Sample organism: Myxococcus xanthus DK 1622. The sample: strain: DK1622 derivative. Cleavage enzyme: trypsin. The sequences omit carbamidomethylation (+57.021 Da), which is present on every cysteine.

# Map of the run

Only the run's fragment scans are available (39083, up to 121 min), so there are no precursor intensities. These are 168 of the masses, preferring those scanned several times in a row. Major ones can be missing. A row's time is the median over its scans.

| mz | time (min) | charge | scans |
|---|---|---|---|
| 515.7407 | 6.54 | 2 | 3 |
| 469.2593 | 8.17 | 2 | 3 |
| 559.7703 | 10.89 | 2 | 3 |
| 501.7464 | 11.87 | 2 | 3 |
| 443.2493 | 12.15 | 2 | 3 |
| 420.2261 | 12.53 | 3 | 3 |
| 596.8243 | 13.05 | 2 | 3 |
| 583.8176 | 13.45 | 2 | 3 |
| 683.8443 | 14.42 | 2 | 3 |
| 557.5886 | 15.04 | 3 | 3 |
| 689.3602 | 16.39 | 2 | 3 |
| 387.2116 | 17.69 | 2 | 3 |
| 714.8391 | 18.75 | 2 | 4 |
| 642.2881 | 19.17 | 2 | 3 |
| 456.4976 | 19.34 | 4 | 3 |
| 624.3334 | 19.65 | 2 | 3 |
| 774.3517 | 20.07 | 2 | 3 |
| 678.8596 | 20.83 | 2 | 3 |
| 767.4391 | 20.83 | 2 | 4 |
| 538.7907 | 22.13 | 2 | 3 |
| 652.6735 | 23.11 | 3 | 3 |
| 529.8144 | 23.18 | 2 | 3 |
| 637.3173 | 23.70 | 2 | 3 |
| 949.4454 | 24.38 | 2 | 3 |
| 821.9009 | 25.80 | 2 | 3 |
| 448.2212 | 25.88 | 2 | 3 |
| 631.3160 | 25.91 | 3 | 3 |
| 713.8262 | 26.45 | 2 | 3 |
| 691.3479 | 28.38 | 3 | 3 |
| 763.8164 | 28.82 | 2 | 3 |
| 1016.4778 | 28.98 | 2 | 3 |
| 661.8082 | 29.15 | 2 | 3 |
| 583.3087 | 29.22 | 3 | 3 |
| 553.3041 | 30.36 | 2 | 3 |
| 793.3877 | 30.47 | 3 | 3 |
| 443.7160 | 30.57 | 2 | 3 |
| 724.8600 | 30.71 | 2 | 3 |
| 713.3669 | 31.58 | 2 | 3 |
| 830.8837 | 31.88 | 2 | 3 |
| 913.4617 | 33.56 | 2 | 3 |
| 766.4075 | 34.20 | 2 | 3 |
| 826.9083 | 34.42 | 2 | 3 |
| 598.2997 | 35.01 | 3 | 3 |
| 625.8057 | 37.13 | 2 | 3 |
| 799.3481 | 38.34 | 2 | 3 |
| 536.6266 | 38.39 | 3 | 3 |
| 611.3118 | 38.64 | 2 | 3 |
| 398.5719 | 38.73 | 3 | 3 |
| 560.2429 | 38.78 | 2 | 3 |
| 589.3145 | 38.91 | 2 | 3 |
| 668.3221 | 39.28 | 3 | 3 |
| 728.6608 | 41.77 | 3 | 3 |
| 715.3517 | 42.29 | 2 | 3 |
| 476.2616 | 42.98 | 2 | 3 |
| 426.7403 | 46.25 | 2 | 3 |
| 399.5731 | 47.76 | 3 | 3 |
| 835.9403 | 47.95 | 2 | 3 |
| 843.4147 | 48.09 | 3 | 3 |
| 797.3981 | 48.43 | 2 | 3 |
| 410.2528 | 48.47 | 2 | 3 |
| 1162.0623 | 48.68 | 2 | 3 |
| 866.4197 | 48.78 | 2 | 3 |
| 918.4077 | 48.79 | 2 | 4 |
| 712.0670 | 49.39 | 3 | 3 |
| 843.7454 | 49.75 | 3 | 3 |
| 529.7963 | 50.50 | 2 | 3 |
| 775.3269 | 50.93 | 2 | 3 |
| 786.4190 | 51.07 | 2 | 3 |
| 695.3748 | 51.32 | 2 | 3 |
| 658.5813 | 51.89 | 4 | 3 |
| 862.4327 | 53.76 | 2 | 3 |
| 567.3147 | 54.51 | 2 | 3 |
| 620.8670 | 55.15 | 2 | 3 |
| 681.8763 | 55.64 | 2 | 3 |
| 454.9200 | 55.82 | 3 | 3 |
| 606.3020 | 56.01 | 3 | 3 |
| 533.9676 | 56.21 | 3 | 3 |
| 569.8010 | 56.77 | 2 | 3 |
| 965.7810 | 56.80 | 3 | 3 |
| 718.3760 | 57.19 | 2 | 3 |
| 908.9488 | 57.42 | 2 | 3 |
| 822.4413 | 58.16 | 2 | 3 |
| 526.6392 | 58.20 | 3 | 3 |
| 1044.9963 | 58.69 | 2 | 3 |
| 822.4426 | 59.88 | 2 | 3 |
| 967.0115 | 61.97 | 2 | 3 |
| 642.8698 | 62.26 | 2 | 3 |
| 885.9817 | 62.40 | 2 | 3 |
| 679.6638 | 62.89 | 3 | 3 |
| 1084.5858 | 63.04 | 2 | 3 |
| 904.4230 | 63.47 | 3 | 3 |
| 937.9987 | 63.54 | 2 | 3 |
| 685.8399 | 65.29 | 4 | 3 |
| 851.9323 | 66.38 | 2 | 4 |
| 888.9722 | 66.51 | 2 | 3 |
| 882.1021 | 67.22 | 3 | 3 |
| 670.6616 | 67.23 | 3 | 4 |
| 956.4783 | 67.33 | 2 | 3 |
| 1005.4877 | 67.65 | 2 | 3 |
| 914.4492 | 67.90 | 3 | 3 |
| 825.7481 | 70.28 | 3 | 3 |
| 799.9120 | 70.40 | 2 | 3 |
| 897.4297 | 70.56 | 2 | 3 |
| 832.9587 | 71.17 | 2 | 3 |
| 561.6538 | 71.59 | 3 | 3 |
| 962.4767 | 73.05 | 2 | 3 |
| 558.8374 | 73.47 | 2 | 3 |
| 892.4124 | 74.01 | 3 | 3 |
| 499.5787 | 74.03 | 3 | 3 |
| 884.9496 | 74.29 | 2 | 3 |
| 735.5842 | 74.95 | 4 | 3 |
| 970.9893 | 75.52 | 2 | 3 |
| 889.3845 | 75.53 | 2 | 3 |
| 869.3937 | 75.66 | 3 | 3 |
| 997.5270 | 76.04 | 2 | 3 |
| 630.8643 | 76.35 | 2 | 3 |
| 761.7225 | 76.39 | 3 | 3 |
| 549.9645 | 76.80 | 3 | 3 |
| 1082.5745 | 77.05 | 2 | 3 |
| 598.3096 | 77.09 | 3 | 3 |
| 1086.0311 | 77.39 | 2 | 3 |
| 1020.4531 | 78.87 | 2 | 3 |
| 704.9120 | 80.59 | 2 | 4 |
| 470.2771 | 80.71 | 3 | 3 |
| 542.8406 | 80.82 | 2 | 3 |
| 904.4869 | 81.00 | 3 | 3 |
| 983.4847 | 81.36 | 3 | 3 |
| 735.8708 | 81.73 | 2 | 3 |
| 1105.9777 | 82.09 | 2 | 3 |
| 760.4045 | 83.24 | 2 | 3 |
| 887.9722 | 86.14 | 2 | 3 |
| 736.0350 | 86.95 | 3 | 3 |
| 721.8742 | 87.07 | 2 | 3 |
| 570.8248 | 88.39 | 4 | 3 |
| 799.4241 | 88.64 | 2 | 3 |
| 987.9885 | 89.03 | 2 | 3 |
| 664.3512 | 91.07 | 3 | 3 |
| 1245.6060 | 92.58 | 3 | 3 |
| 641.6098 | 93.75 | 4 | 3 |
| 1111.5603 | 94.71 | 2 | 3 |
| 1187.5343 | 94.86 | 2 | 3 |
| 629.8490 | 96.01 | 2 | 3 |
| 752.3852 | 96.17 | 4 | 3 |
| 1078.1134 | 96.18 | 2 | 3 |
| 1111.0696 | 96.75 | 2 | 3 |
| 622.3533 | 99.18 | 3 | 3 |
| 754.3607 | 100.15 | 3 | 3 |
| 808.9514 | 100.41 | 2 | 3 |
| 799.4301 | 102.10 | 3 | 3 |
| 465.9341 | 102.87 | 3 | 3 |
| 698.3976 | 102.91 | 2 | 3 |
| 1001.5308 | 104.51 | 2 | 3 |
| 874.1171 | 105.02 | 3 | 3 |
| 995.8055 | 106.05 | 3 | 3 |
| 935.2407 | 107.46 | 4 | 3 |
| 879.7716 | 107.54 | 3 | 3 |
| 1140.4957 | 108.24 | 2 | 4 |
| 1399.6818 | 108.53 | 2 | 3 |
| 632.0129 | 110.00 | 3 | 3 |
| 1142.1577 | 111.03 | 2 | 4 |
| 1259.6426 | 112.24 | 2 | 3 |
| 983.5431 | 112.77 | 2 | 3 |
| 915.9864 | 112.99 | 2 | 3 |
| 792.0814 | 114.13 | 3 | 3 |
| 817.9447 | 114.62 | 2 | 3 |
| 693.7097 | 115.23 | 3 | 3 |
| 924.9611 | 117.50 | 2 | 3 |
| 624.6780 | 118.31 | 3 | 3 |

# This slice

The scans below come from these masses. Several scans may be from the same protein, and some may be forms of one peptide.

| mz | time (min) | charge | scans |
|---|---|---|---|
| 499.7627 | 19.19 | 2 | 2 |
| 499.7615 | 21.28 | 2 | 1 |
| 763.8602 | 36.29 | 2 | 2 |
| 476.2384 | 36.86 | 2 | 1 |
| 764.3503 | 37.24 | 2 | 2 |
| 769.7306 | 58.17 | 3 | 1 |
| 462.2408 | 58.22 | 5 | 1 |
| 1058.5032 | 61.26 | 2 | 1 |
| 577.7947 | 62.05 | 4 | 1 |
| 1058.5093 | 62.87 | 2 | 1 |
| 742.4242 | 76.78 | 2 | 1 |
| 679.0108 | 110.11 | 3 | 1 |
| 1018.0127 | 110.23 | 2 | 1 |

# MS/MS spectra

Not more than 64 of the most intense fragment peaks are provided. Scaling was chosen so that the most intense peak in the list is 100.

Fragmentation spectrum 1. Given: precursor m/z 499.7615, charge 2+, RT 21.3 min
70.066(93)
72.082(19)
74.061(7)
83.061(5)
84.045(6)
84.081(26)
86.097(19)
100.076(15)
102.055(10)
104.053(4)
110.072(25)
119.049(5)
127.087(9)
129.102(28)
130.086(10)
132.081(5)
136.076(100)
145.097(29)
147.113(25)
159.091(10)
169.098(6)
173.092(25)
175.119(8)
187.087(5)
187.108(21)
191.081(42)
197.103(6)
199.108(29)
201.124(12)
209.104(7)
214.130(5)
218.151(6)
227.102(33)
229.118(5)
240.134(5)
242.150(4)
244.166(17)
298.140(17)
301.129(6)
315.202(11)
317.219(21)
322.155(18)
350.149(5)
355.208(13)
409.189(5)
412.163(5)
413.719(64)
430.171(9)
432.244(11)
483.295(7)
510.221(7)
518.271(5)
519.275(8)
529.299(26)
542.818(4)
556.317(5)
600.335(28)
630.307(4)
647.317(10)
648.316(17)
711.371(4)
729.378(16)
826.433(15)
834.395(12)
Fragment matches: Imm-P at 70.066; Imm-T at 74.061; Imm-E-H2O at 84.045; Imm-K-NH3 at 84.081; Imm-L/I at 86.097; Imm-E at 102.055; y1-H2O at 129.102; y1-NH3 at 130.086; a2 at 145.097; y1 at 147.113; b2 at 173.092; a3 at 242.150; PEA internal at 298.140; y3 at 317.219; y8++ at 413.719; y4 at 432.244; PEAPN[+0.9840] internal at 510.221; y5 at 529.299; y6 at 600.335; y7-H2O at 711.371; y7 at 729.378; y8 at 826.433; b9-H2O at 834.395
Shortlist:
* ATPEAPN[+0.9840]GLK (prob. 0.99)

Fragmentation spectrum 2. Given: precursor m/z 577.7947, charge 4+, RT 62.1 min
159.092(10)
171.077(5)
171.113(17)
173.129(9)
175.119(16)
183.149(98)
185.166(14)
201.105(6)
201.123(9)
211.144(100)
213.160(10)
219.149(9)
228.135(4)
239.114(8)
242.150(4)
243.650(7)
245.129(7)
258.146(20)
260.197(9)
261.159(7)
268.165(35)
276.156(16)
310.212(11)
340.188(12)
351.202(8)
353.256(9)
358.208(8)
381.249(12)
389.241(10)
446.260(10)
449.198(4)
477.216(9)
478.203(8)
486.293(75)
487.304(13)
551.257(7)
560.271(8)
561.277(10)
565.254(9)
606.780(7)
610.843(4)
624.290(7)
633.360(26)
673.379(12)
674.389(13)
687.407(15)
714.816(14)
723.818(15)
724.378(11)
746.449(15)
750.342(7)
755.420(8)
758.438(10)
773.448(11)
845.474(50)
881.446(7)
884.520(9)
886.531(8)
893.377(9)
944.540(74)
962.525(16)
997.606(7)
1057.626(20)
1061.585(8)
Fragment matches: b5-H2O++ at 239.114; y4++ at 243.650; y2-H2O at 258.146; y2 at 276.156; PLE internal at 340.188; y3 at 389.241; b5-H2O at 477.216; b5-NH3 at 478.203; y4 at 486.293; b10-NH3++ at 565.254; b11++ at 624.290; y5 at 633.360; b13-NH3++ at 723.818; y6 at 746.449; b8-NH3 at 893.377; y9 at 1061.585
Shortlist:
* QSAAHFMHVHTN[+0.9840]TVLFPLEK (prob. 0.85)

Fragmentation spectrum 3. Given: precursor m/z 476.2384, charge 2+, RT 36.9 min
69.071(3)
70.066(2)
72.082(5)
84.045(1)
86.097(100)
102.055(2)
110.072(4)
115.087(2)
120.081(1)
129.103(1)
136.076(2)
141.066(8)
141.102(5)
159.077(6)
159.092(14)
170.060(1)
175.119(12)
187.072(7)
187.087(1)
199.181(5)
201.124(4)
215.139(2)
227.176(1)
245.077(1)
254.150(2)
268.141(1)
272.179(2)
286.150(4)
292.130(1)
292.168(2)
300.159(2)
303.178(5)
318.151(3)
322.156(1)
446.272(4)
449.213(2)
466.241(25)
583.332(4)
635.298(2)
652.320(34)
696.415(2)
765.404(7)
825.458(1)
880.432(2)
Fragment matches: Imm-Q-NH3 at 84.045; Imm-L/I at 86.097; Imm-Y at 136.076; a2 at 159.077; Imm-W at 159.092; y1 at 175.119; b2 at 187.072; y2-NH3 at 286.150; YQ internal at 292.130; b3 at 300.159; y2 at 303.178; y4-NH3++ at 318.151; y3-NH3 at 449.213; y3 at 466.241; y4-NH3 at 635.298; y4 at 652.320; y5 at 765.404; y6 at 880.432
Shortlist:
* ADIWYQR (prob. 0.99)

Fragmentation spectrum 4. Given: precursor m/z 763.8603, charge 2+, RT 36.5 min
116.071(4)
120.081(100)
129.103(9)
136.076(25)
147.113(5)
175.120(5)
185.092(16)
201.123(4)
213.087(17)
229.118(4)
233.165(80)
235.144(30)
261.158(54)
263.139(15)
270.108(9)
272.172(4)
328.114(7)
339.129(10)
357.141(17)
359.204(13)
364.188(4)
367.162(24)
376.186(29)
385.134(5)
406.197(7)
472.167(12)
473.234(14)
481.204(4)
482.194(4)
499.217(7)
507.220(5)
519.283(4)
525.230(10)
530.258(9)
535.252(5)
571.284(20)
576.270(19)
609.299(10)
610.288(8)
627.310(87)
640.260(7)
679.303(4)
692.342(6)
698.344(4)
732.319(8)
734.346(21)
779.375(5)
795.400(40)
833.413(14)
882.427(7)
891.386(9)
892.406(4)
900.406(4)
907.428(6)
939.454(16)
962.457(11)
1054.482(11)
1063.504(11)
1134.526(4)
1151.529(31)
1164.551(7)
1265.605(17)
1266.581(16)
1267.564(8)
Fragment matches: Imm-F at 120.081; y1-H2O at 129.103; y1 at 147.113; SP internal at 185.092; LD-CO internal at 201.123; DP internal at 213.087; LD internal at 229.118; a2 at 233.165; b2 at 261.158; PDG internal at 270.108; DPD internal at 328.114; PDGS internal at 357.141; PGPD internal at 367.162; b3 at 376.186; DPDG internal at 385.134; b4 at 473.234; PGPDN internal at 481.204; PDGSPA internal at 525.230; y5 at 530.258; PAPGPD internal at 535.252; y12++ at 576.270; y6-H2O at 609.299; y6-NH3 at 610.288; y6 at 627.310; y7 at 698.344; b7 at 732.319; y8 at 795.400; y9 at 882.427; b9 at 900.406; y10 at 939.454; b11 at 1054.482; b12 at 1151.529; b13 at 1266.581
Shortlist:
* FLDPDGSPAPGPDNK (prob. 0.99)

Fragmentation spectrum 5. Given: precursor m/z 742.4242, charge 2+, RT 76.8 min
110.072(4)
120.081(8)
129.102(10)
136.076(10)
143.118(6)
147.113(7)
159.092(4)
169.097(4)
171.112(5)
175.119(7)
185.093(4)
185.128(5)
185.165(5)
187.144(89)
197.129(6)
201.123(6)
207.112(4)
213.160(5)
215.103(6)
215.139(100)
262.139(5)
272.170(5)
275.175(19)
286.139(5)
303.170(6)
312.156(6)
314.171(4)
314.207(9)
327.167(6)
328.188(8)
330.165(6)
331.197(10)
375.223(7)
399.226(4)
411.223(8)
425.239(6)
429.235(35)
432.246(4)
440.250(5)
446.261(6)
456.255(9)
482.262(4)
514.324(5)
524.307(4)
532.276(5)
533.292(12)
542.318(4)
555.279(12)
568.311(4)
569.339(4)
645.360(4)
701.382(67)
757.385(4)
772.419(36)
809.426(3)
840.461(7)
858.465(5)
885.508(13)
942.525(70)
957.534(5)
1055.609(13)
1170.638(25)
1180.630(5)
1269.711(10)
Fragment matches: y1-H2O at 129.102; IG-CO internal at 143.118; y1 at 147.113; AP internal at 169.097; IG internal at 171.112; LA internal at 185.128; LV-CO internal at 185.165; a2 at 187.144; b2-H2O at 197.129; LV internal at 213.160; VD internal at 215.103; b2 at 215.139; y2 at 262.139; DIG internal at 286.139; b3 at 314.207; APAS internal at 327.167; LVD internal at 328.188; y3 at 375.223; DIGL internal at 399.226; b4-H2O at 411.223; b4 at 429.235; PASAL internal at 440.250; y4 at 446.261; a5 at 514.324; b5-H2O at 524.307; y5 at 533.292; b5 at 542.318; PASALD internal at 555.279; y7 at 701.382; y8 at 772.419; y9 at 885.508; y10 at 942.525; y11 at 1055.609; y12 at 1170.638; y13 at 1269.711
Shortlist:
* TLVDIGLAPASALDK (prob. 0.99)

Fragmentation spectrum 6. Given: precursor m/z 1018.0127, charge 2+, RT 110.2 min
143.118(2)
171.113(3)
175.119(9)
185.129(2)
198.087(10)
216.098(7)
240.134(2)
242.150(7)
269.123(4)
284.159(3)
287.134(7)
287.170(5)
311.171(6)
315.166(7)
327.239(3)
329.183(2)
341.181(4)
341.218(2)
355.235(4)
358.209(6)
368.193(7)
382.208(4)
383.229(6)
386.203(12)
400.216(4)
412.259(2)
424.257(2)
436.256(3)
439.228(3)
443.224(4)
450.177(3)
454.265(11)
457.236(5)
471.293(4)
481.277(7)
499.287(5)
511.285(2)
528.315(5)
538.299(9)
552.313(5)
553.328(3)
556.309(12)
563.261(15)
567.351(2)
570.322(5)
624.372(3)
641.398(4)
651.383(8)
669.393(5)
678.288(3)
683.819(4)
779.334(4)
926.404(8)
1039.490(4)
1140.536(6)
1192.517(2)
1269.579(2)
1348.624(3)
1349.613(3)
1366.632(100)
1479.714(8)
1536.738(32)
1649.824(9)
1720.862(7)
Fragment matches: AV-CO internal at 143.118; AV internal at 171.113; y1 at 175.119; AL internal at 185.129; b3-H2O at 198.087; b3 at 216.098; AVA internal at 242.150; a4 at 287.170; b4 at 315.166; SAVA internal at 329.183; VALG internal at 341.218; AVAL internal at 355.235; a5 at 358.209; b5-H2O at 368.193; b5 at 386.203; y3 at 450.177; a6 at 471.293; b6-H2O at 481.277; b6 at 499.287; a7 at 528.315; b7-H2O at 538.299; b7 at 556.309; y4 at 563.261; a8 at 641.398; b8-H2O at 651.383; b8 at 669.393; y5 at 678.288; y11++ at 683.819; y6 at 779.334; y7 at 926.404; y8 at 1039.490; y9 at 1140.536; y10 at 1269.579; y11-H2O at 1348.624; y11-NH3 at 1349.613; y11 at 1366.632; y12 at 1479.714; y13 at 1536.738; y14 at 1649.824; y15 at 1720.862
Shortlist:
* GSAVALGLPETLFTDLCDR (prob. 0.99)

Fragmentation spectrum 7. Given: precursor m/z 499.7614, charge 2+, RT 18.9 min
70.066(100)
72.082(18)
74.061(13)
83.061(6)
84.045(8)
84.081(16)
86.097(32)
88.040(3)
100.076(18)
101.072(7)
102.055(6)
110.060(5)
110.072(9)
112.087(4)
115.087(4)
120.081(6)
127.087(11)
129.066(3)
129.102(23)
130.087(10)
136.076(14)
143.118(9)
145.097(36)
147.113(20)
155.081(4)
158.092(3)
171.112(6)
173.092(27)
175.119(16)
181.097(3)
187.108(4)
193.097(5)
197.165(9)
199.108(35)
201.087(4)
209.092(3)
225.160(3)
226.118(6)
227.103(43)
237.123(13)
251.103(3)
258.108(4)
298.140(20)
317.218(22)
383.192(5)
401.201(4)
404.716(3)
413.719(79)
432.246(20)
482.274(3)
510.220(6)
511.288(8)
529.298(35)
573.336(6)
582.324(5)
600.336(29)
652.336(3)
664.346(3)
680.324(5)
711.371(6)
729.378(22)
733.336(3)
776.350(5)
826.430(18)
Same precursor as scan 1, but 2 min earlier. Shared peaks include scan 1's y1, y3, y4, y5, y6, y7, y8 and y8++.
Fragment matches: Imm-P at 70.066; Imm-T at 74.061; Imm-E-H2O at 84.045; Imm-K-NH3 at 84.081; Imm-L/I at 86.097; Imm-E at 102.055; y1-H2O at 129.102; y1-NH3 at 130.087; GL-CO internal at 143.118; a2 at 145.097; y1 at 147.113; b2-H2O at 155.081; GL internal at 171.112; b2 at 173.092; TP-H2O internal at 181.097; TP internal at 199.108; EA internal at 201.087; PE-H2O internal at 209.092; PE internal at 227.103; PEA internal at 298.140; y3 at 317.218; PN[+0.9840]GL internal at 383.192; y8-H2O++ at 404.716; y8++ at 413.719; y4 at 432.246; PEAPN[+0.9840] internal at 510.220; y5 at 529.298; y6 at 600.336; y7-H2O at 711.371; y7 at 729.378; y8 at 826.430
Shortlist:
* ATPEAPN[+0.9840]GLK (prob. 0.99)

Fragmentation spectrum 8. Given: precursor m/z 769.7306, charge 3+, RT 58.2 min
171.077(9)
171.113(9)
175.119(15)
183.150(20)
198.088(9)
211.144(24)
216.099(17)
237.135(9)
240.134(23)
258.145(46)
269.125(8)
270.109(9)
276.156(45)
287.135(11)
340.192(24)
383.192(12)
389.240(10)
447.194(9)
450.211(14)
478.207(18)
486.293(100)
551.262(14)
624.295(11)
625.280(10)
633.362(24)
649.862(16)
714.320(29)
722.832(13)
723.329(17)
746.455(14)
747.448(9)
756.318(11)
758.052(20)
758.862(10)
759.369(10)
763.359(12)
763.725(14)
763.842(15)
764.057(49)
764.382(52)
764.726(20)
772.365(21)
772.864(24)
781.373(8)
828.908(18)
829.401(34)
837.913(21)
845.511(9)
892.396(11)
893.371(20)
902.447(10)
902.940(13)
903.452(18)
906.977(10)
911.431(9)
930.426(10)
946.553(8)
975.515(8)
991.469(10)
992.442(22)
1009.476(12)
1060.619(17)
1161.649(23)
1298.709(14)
Relative to scan 2, the neutral mass is about 0.98 Da lighter. Recurring here: that scan's b11++, y2, y3, y4, y5 and y6. Shifted by that mass: scan 2's y9 to 1060.619.
Fragment matches: PL-CO internal at 183.150; b2-H2O at 198.088; PL internal at 211.144; b2 at 216.099; HV internal at 237.135; y2-H2O at 258.145; b3-H2O at 269.125; b3-NH3 at 270.109; y2 at 276.156; b3 at 287.135; y3 at 389.240; b8-NH3++ at 447.194; b5-NH3 at 478.207; y4 at 486.293; b11++ at 624.295; b6-NH3 at 625.280; y5 at 633.362; y11++ at 649.862; b13-H2O++ at 722.832; b13-NH3++ at 723.329; y6 at 746.455; b7-NH3 at 756.318; p-H2O+++ at 763.725; p-NH3+++ at 764.057; b14-H2O++ at 772.365; b14-NH3++ at 772.864; b14++ at 781.373; b15-H2O++ at 828.908; b15-NH3++ at 829.401; b15++ at 837.913; y7 at 845.511; b8-H2O at 892.396; b8-NH3 at 893.371; b16-H2O++ at 902.447; b16-NH3++ at 902.940; y15++ at 906.977; b16++ at 911.431; y8 at 946.553; y16++ at 975.515; b9-H2O at 991.469; b9-NH3 at 992.442; b9 at 1009.476; y9 at 1060.619; y10 at 1161.649; y11 at 1298.709
Shortlist:
* QSAAHFMHVHTNTVLFPLEK (prob. 0.99)

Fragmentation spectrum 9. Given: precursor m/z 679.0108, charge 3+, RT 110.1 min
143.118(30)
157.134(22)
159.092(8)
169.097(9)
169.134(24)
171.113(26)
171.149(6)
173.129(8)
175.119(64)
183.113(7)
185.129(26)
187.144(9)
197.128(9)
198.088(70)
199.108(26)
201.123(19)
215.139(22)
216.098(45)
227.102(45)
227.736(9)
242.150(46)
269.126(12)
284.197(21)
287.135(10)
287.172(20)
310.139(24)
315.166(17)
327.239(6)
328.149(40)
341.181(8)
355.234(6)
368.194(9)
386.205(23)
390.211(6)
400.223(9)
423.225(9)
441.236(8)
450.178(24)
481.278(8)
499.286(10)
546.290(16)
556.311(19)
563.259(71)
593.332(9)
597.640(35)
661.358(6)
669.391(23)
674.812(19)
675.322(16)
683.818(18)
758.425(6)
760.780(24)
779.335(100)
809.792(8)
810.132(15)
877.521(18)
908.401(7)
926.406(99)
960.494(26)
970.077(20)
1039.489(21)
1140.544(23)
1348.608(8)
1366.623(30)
Same neutral mass as scan 6, at another charge and at about the same time. Recurring here: that scan's y3, y4, y6, y7, y8, y9, y11 and y11++.
Fragment matches: AV-CO internal at 143.118; AL-CO internal at 157.134; AV internal at 171.113; y1 at 175.119; AL internal at 185.129; TL-CO internal at 187.144; TL-H2O internal at 197.128; b3-H2O at 198.088; PE-CO internal at 199.108; TL internal at 215.139; b3 at 216.098; PE internal at 227.102; AVA internal at 242.150; VAL internal at 284.197; a4 at 287.172; PET-H2O internal at 310.139; b4 at 315.166; PET internal at 328.149; AVAL internal at 355.234; b5-H2O at 368.194; b5 at 386.205; LPET internal at 441.236; y3 at 450.178; b6-H2O at 481.278; b6 at 499.286; b7 at 556.311; y4 at 563.259; b8 at 669.391; y11-H2O++ at 674.812; y11++ at 683.818; y6 at 779.335; y7-H2O at 908.401; y7 at 926.406; y8 at 1039.489; y9 at 1140.544; y11-H2O at 1348.608; y11 at 1366.623
Shortlist:
* GSAVALGLPETLFTDLCDR (prob. 0.99)

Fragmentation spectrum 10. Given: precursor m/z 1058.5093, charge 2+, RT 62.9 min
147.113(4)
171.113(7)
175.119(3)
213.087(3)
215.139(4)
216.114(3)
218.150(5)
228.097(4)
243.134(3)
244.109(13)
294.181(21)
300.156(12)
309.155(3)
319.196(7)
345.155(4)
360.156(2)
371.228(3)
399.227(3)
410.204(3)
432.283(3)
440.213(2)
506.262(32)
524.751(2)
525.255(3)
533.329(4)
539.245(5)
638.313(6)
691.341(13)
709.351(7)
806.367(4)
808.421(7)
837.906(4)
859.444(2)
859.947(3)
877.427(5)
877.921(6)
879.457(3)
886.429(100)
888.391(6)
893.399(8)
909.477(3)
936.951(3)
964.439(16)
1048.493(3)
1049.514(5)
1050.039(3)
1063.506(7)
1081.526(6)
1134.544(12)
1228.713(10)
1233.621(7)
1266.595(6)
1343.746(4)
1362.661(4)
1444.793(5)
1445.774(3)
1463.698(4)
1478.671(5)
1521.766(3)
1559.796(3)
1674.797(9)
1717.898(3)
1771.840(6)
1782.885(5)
Fragment matches: y1 at 147.113; VA internal at 171.113; PD internal at 213.087; a2 at 216.114; b2 at 244.109; y2 at 294.181; EVA internal at 300.156; PPN internal at 309.155; b3 at 345.155; PDF internal at 360.156; EVAV internal at 399.227; TPPN internal at 410.204; y4 at 506.262; PPNTE internal at 539.245; PPNTEV internal at 638.313; y6 at 691.341; y7 at 806.367; y16++ at 837.906; y17-H2O++ at 877.427; y17-NH3++ at 877.921; y17++ at 886.429; y8 at 893.399; y18++ at 936.951; y9 at 964.439; y10 at 1063.506; y11 at 1134.544; y12 at 1233.621; y13 at 1362.661; y14 at 1463.698; y16 at 1674.797; y17 at 1771.840
Shortlist:
* GWTPPNTEVAVASN[+0.9840]GQPDFK (prob. 0.99)

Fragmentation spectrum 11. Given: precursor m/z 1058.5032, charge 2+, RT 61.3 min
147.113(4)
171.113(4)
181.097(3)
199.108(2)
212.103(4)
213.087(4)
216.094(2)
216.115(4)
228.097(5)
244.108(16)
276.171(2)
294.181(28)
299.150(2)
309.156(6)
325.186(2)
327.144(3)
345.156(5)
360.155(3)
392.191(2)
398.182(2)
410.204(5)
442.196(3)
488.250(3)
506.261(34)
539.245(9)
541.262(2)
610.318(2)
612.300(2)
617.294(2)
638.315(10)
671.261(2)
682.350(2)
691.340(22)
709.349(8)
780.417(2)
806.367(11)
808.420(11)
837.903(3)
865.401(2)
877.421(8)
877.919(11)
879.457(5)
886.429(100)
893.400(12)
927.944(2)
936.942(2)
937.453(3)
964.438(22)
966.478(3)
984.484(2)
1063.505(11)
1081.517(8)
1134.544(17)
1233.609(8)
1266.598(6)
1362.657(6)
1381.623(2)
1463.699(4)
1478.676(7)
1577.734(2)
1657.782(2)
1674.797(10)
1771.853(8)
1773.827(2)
The same precursor as scan 10, but 2 min earlier. Shared peaks include scan 10's y11, y12, y13, y14, y16, y16++, y17 and y17++.
Fragment matches: y1 at 147.113; VA internal at 171.113; TP-H2O internal at 181.097; TP internal at 199.108; PN internal at 212.103; PD internal at 213.087; a2 at 216.115; b2 at 244.108; y2-H2O at 276.171; y2 at 294.181; PPN internal at 309.156; b3-H2O at 327.144; b3 at 345.156; PDF internal at 360.155; TPPN internal at 410.204; PNTE internal at 442.196; y4-H2O at 488.250; y4 at 506.261; PPNTE internal at 539.245; PNTEV internal at 541.262; PNTEVA internal at 612.300; y5-NH3 at 617.294; PPNTEV internal at 638.315; y6 at 691.340; y7 at 806.367; y16++ at 837.903; y17-H2O++ at 877.421; y17-NH3++ at 877.919; y17++ at 886.429; y8 at 893.400; y18-H2O++ at 927.944; y9 at 964.438; y10 at 1063.505; y11 at 1134.544; y12 at 1233.609; y13 at 1362.657; y14 at 1463.699; y15 at 1577.734; y16-NH3 at 1657.782; y16 at 1674.797; y17 at 1771.853
Shortlist:
* GWTPPNTEVAVASN[+0.9840]GQPDFK (prob. 0.99)

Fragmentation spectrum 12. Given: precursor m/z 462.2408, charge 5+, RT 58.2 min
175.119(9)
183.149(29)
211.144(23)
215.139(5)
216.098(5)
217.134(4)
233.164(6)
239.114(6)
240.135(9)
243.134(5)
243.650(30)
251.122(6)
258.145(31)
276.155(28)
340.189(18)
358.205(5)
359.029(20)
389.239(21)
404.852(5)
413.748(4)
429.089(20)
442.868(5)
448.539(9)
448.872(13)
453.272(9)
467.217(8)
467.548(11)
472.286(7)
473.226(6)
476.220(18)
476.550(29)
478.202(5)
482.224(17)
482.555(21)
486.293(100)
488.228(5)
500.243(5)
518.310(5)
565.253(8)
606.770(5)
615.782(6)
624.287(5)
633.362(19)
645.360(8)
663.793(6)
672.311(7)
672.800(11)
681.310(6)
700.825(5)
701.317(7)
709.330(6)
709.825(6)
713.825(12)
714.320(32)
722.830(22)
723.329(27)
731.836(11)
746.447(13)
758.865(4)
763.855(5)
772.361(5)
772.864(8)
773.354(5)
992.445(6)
Same neutral mass as scan 8, in a different charge state and at about the same time. Shared peaks include scan 8's b2, b11++, y2, y3, y4, y5 and y6.
Fragment matches: PL-CO internal at 183.149; PL internal at 211.144; LE-CO internal at 215.139; b2 at 216.098; b5-H2O++ at 239.114; LE internal at 243.134; y4++ at 243.650; y2-H2O at 258.145; y2 at 276.155; PLE internal at 340.189; y3 at 389.239; b5-NH3 at 478.202; y4 at 486.293; b13+++ at 488.228; b10-NH3++ at 565.253; b11-NH3++ at 615.782; b11++ at 624.287; y5 at 633.362; b12-H2O++ at 672.311; b12-NH3++ at 672.800; b12++ at 681.310; b13-H2O++ at 722.830; b13-NH3++ at 723.329; b13++ at 731.836; y6 at 746.447; b14-H2O++ at 772.361; b14-NH3++ at 772.864; b9-NH3 at 992.445
Shortlist:
* QSAAHFMHVHTNTVLFPLEK (prob. 0.99)

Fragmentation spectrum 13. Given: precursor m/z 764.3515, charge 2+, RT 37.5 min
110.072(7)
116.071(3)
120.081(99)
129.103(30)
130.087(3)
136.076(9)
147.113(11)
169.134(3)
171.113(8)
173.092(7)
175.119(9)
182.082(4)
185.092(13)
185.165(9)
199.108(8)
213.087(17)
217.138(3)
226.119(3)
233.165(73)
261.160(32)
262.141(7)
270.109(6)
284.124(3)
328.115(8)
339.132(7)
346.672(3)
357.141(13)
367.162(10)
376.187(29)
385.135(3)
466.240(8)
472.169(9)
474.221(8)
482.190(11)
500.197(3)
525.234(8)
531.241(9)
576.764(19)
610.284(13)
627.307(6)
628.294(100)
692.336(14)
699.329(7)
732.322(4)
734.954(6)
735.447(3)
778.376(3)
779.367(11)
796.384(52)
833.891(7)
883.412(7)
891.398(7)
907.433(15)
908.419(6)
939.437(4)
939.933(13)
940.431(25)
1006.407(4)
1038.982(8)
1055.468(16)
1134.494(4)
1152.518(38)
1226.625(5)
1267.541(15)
Compared with scan 4, the neutral mass is about 0.98 Da heavier. The peaks in common include that scan's b2, b3, b7 and y1. Shifted by that mass: that scan's y5 to 531.241, y6 to 628.294, y7 to 699.329, y8 to 796.384, y9 to 883.412.
Fragment matches: Imm-F at 120.081; y1-H2O at 129.103; y1-NH3 at 130.087; y1 at 147.113; SP internal at 185.092; DP internal at 213.087; APG internal at 226.119; a2 at 233.165; b2 at 261.160; y2 at 262.141; PDG internal at 270.109; DPD internal at 328.115; PDGS internal at 357.141; PGPD internal at 367.162; b3 at 376.187; DPDG internal at 385.135; y4 at 474.221; PGPDN[+0.9840] internal at 482.190; PDGSPA internal at 525.234; y5 at 531.241; y12++ at 576.764; y6-H2O at 610.284; y6 at 628.294; y7 at 699.329; b7 at 732.322; y8-H2O at 778.376; y8-NH3 at 779.367; y8 at 796.384; y9 at 883.412; y10 at 940.431; y11 at 1055.468; y12-H2O at 1134.494; y12 at 1152.518; y13 at 1267.541
Shortlist:
* FLDPDGSPAPGPDN[+0.9840]K (prob. 0.99)

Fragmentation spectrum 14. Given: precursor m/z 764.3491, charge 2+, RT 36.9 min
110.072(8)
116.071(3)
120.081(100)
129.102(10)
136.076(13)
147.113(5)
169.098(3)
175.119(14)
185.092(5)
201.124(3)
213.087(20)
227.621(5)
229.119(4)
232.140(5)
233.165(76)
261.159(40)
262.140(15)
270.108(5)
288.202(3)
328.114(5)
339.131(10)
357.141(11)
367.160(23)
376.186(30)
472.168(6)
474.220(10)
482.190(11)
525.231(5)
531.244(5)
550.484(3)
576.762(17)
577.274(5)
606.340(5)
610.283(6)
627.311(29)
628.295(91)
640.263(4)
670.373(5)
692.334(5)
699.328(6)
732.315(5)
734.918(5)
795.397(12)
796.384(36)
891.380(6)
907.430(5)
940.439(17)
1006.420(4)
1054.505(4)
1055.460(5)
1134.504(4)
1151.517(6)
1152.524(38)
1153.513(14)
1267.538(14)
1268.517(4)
The same precursor as scan 13. Recurring here: scan 13's y6, y7, y8, y10, y11, y12, y12++ and y13.
Fragment matches: Imm-F at 120.081; y1-H2O at 129.102; y1 at 147.113; PA internal at 169.098; SP internal at 185.092; LD-CO internal at 201.124; DP internal at 213.087; LD internal at 229.119; a2 at 233.165; b2 at 261.159; y2 at 262.140; PDG internal at 270.108; DPD internal at 328.114; PDGS internal at 357.141; PGPD internal at 367.160; b3 at 376.186; y4 at 474.220; PGPDN[+0.9840] internal at 482.190; PDGSPA internal at 525.231; y5 at 531.244; y12++ at 576.762; y6-H2O at 610.283; y6 at 628.295; y7 at 699.328; b7 at 732.315; y8 at 796.384; y10 at 940.439; y11 at 1055.460; y12-H2O at 1134.504; b12 at 1151.517; y12 at 1152.524; y13 at 1267.538
Shortlist:
* FLDPDGSPAPGPDN[+0.9840]K (prob. 0.99)

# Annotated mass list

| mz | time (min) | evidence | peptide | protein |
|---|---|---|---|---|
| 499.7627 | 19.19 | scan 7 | ATPEAPN[+0.9840]GLK | Non-haem dioxygenase N-terminal domain-containing protein (Q1D5L5) |
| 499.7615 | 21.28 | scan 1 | ATPEAPN[+0.9840]GLK | Non-haem dioxygenase N-terminal domain-containing protein (Q1D5L5) |
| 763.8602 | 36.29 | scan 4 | FLDPDGSPAPGPDNK | Non-haem dioxygenase N-terminal domain-containing protein (Q1D5L5) |
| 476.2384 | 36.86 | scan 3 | ADIWYQR | Non-haem dioxygenase N-terminal domain-containing protein (Q1D5L5) |
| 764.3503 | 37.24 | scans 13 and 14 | FLDPDGSPAPGPDN[+0.9840]K | Non-haem dioxygenase N-terminal domain-containing protein (Q1D5L5) |
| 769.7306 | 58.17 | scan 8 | QSAAHFMHVHTNTVLFPLEK | Non-haem dioxygenase N-terminal domain-containing protein (Q1D5L5) |
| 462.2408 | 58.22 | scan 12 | QSAAHFMHVHTNTVLFPLEK | Non-haem dioxygenase N-terminal domain-containing protein (Q1D5L5) |
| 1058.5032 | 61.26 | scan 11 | GWTPPNTEVAVASN[+0.9840]GQPDFK | Non-haem dioxygenase N-terminal domain-containing protein (Q1D5L5) |
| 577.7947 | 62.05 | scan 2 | QSAAHFMHVHTN[+0.9840]TVLFPLEK | Non-haem dioxygenase N-terminal domain-containing protein (Q1D5L5) |
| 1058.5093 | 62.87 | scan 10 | GWTPPNTEVAVASN[+0.9840]GQPDFK | Non-haem dioxygenase N-terminal domain-containing protein (Q1D5L5) |
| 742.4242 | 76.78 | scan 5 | TLVDIGLAPASALDK | Non-haem dioxygenase N-terminal domain-containing protein (Q1D5L5) |
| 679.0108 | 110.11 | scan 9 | GSAVALGLPETLFTDLCDR | Non-haem dioxygenase N-terminal domain-containing protein (Q1D5L5) |
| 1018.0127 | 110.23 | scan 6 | GSAVALGLPETLFTDLCDR | Non-haem dioxygenase N-terminal domain-containing protein (Q1D5L5) |

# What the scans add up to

- Scans 1, 2, 3, 4, 5, 6, 7, 8, 9, 10, 11, 12, 13 and 14: 7 peptides of Non-haem dioxygenase N-terminal domain-containing protein (MXAN_3878, Q1D5L5). These scans cover residues 115-141, 197-215, 257-271, 280-289, 333-352 and 375-389 of its 405 residues.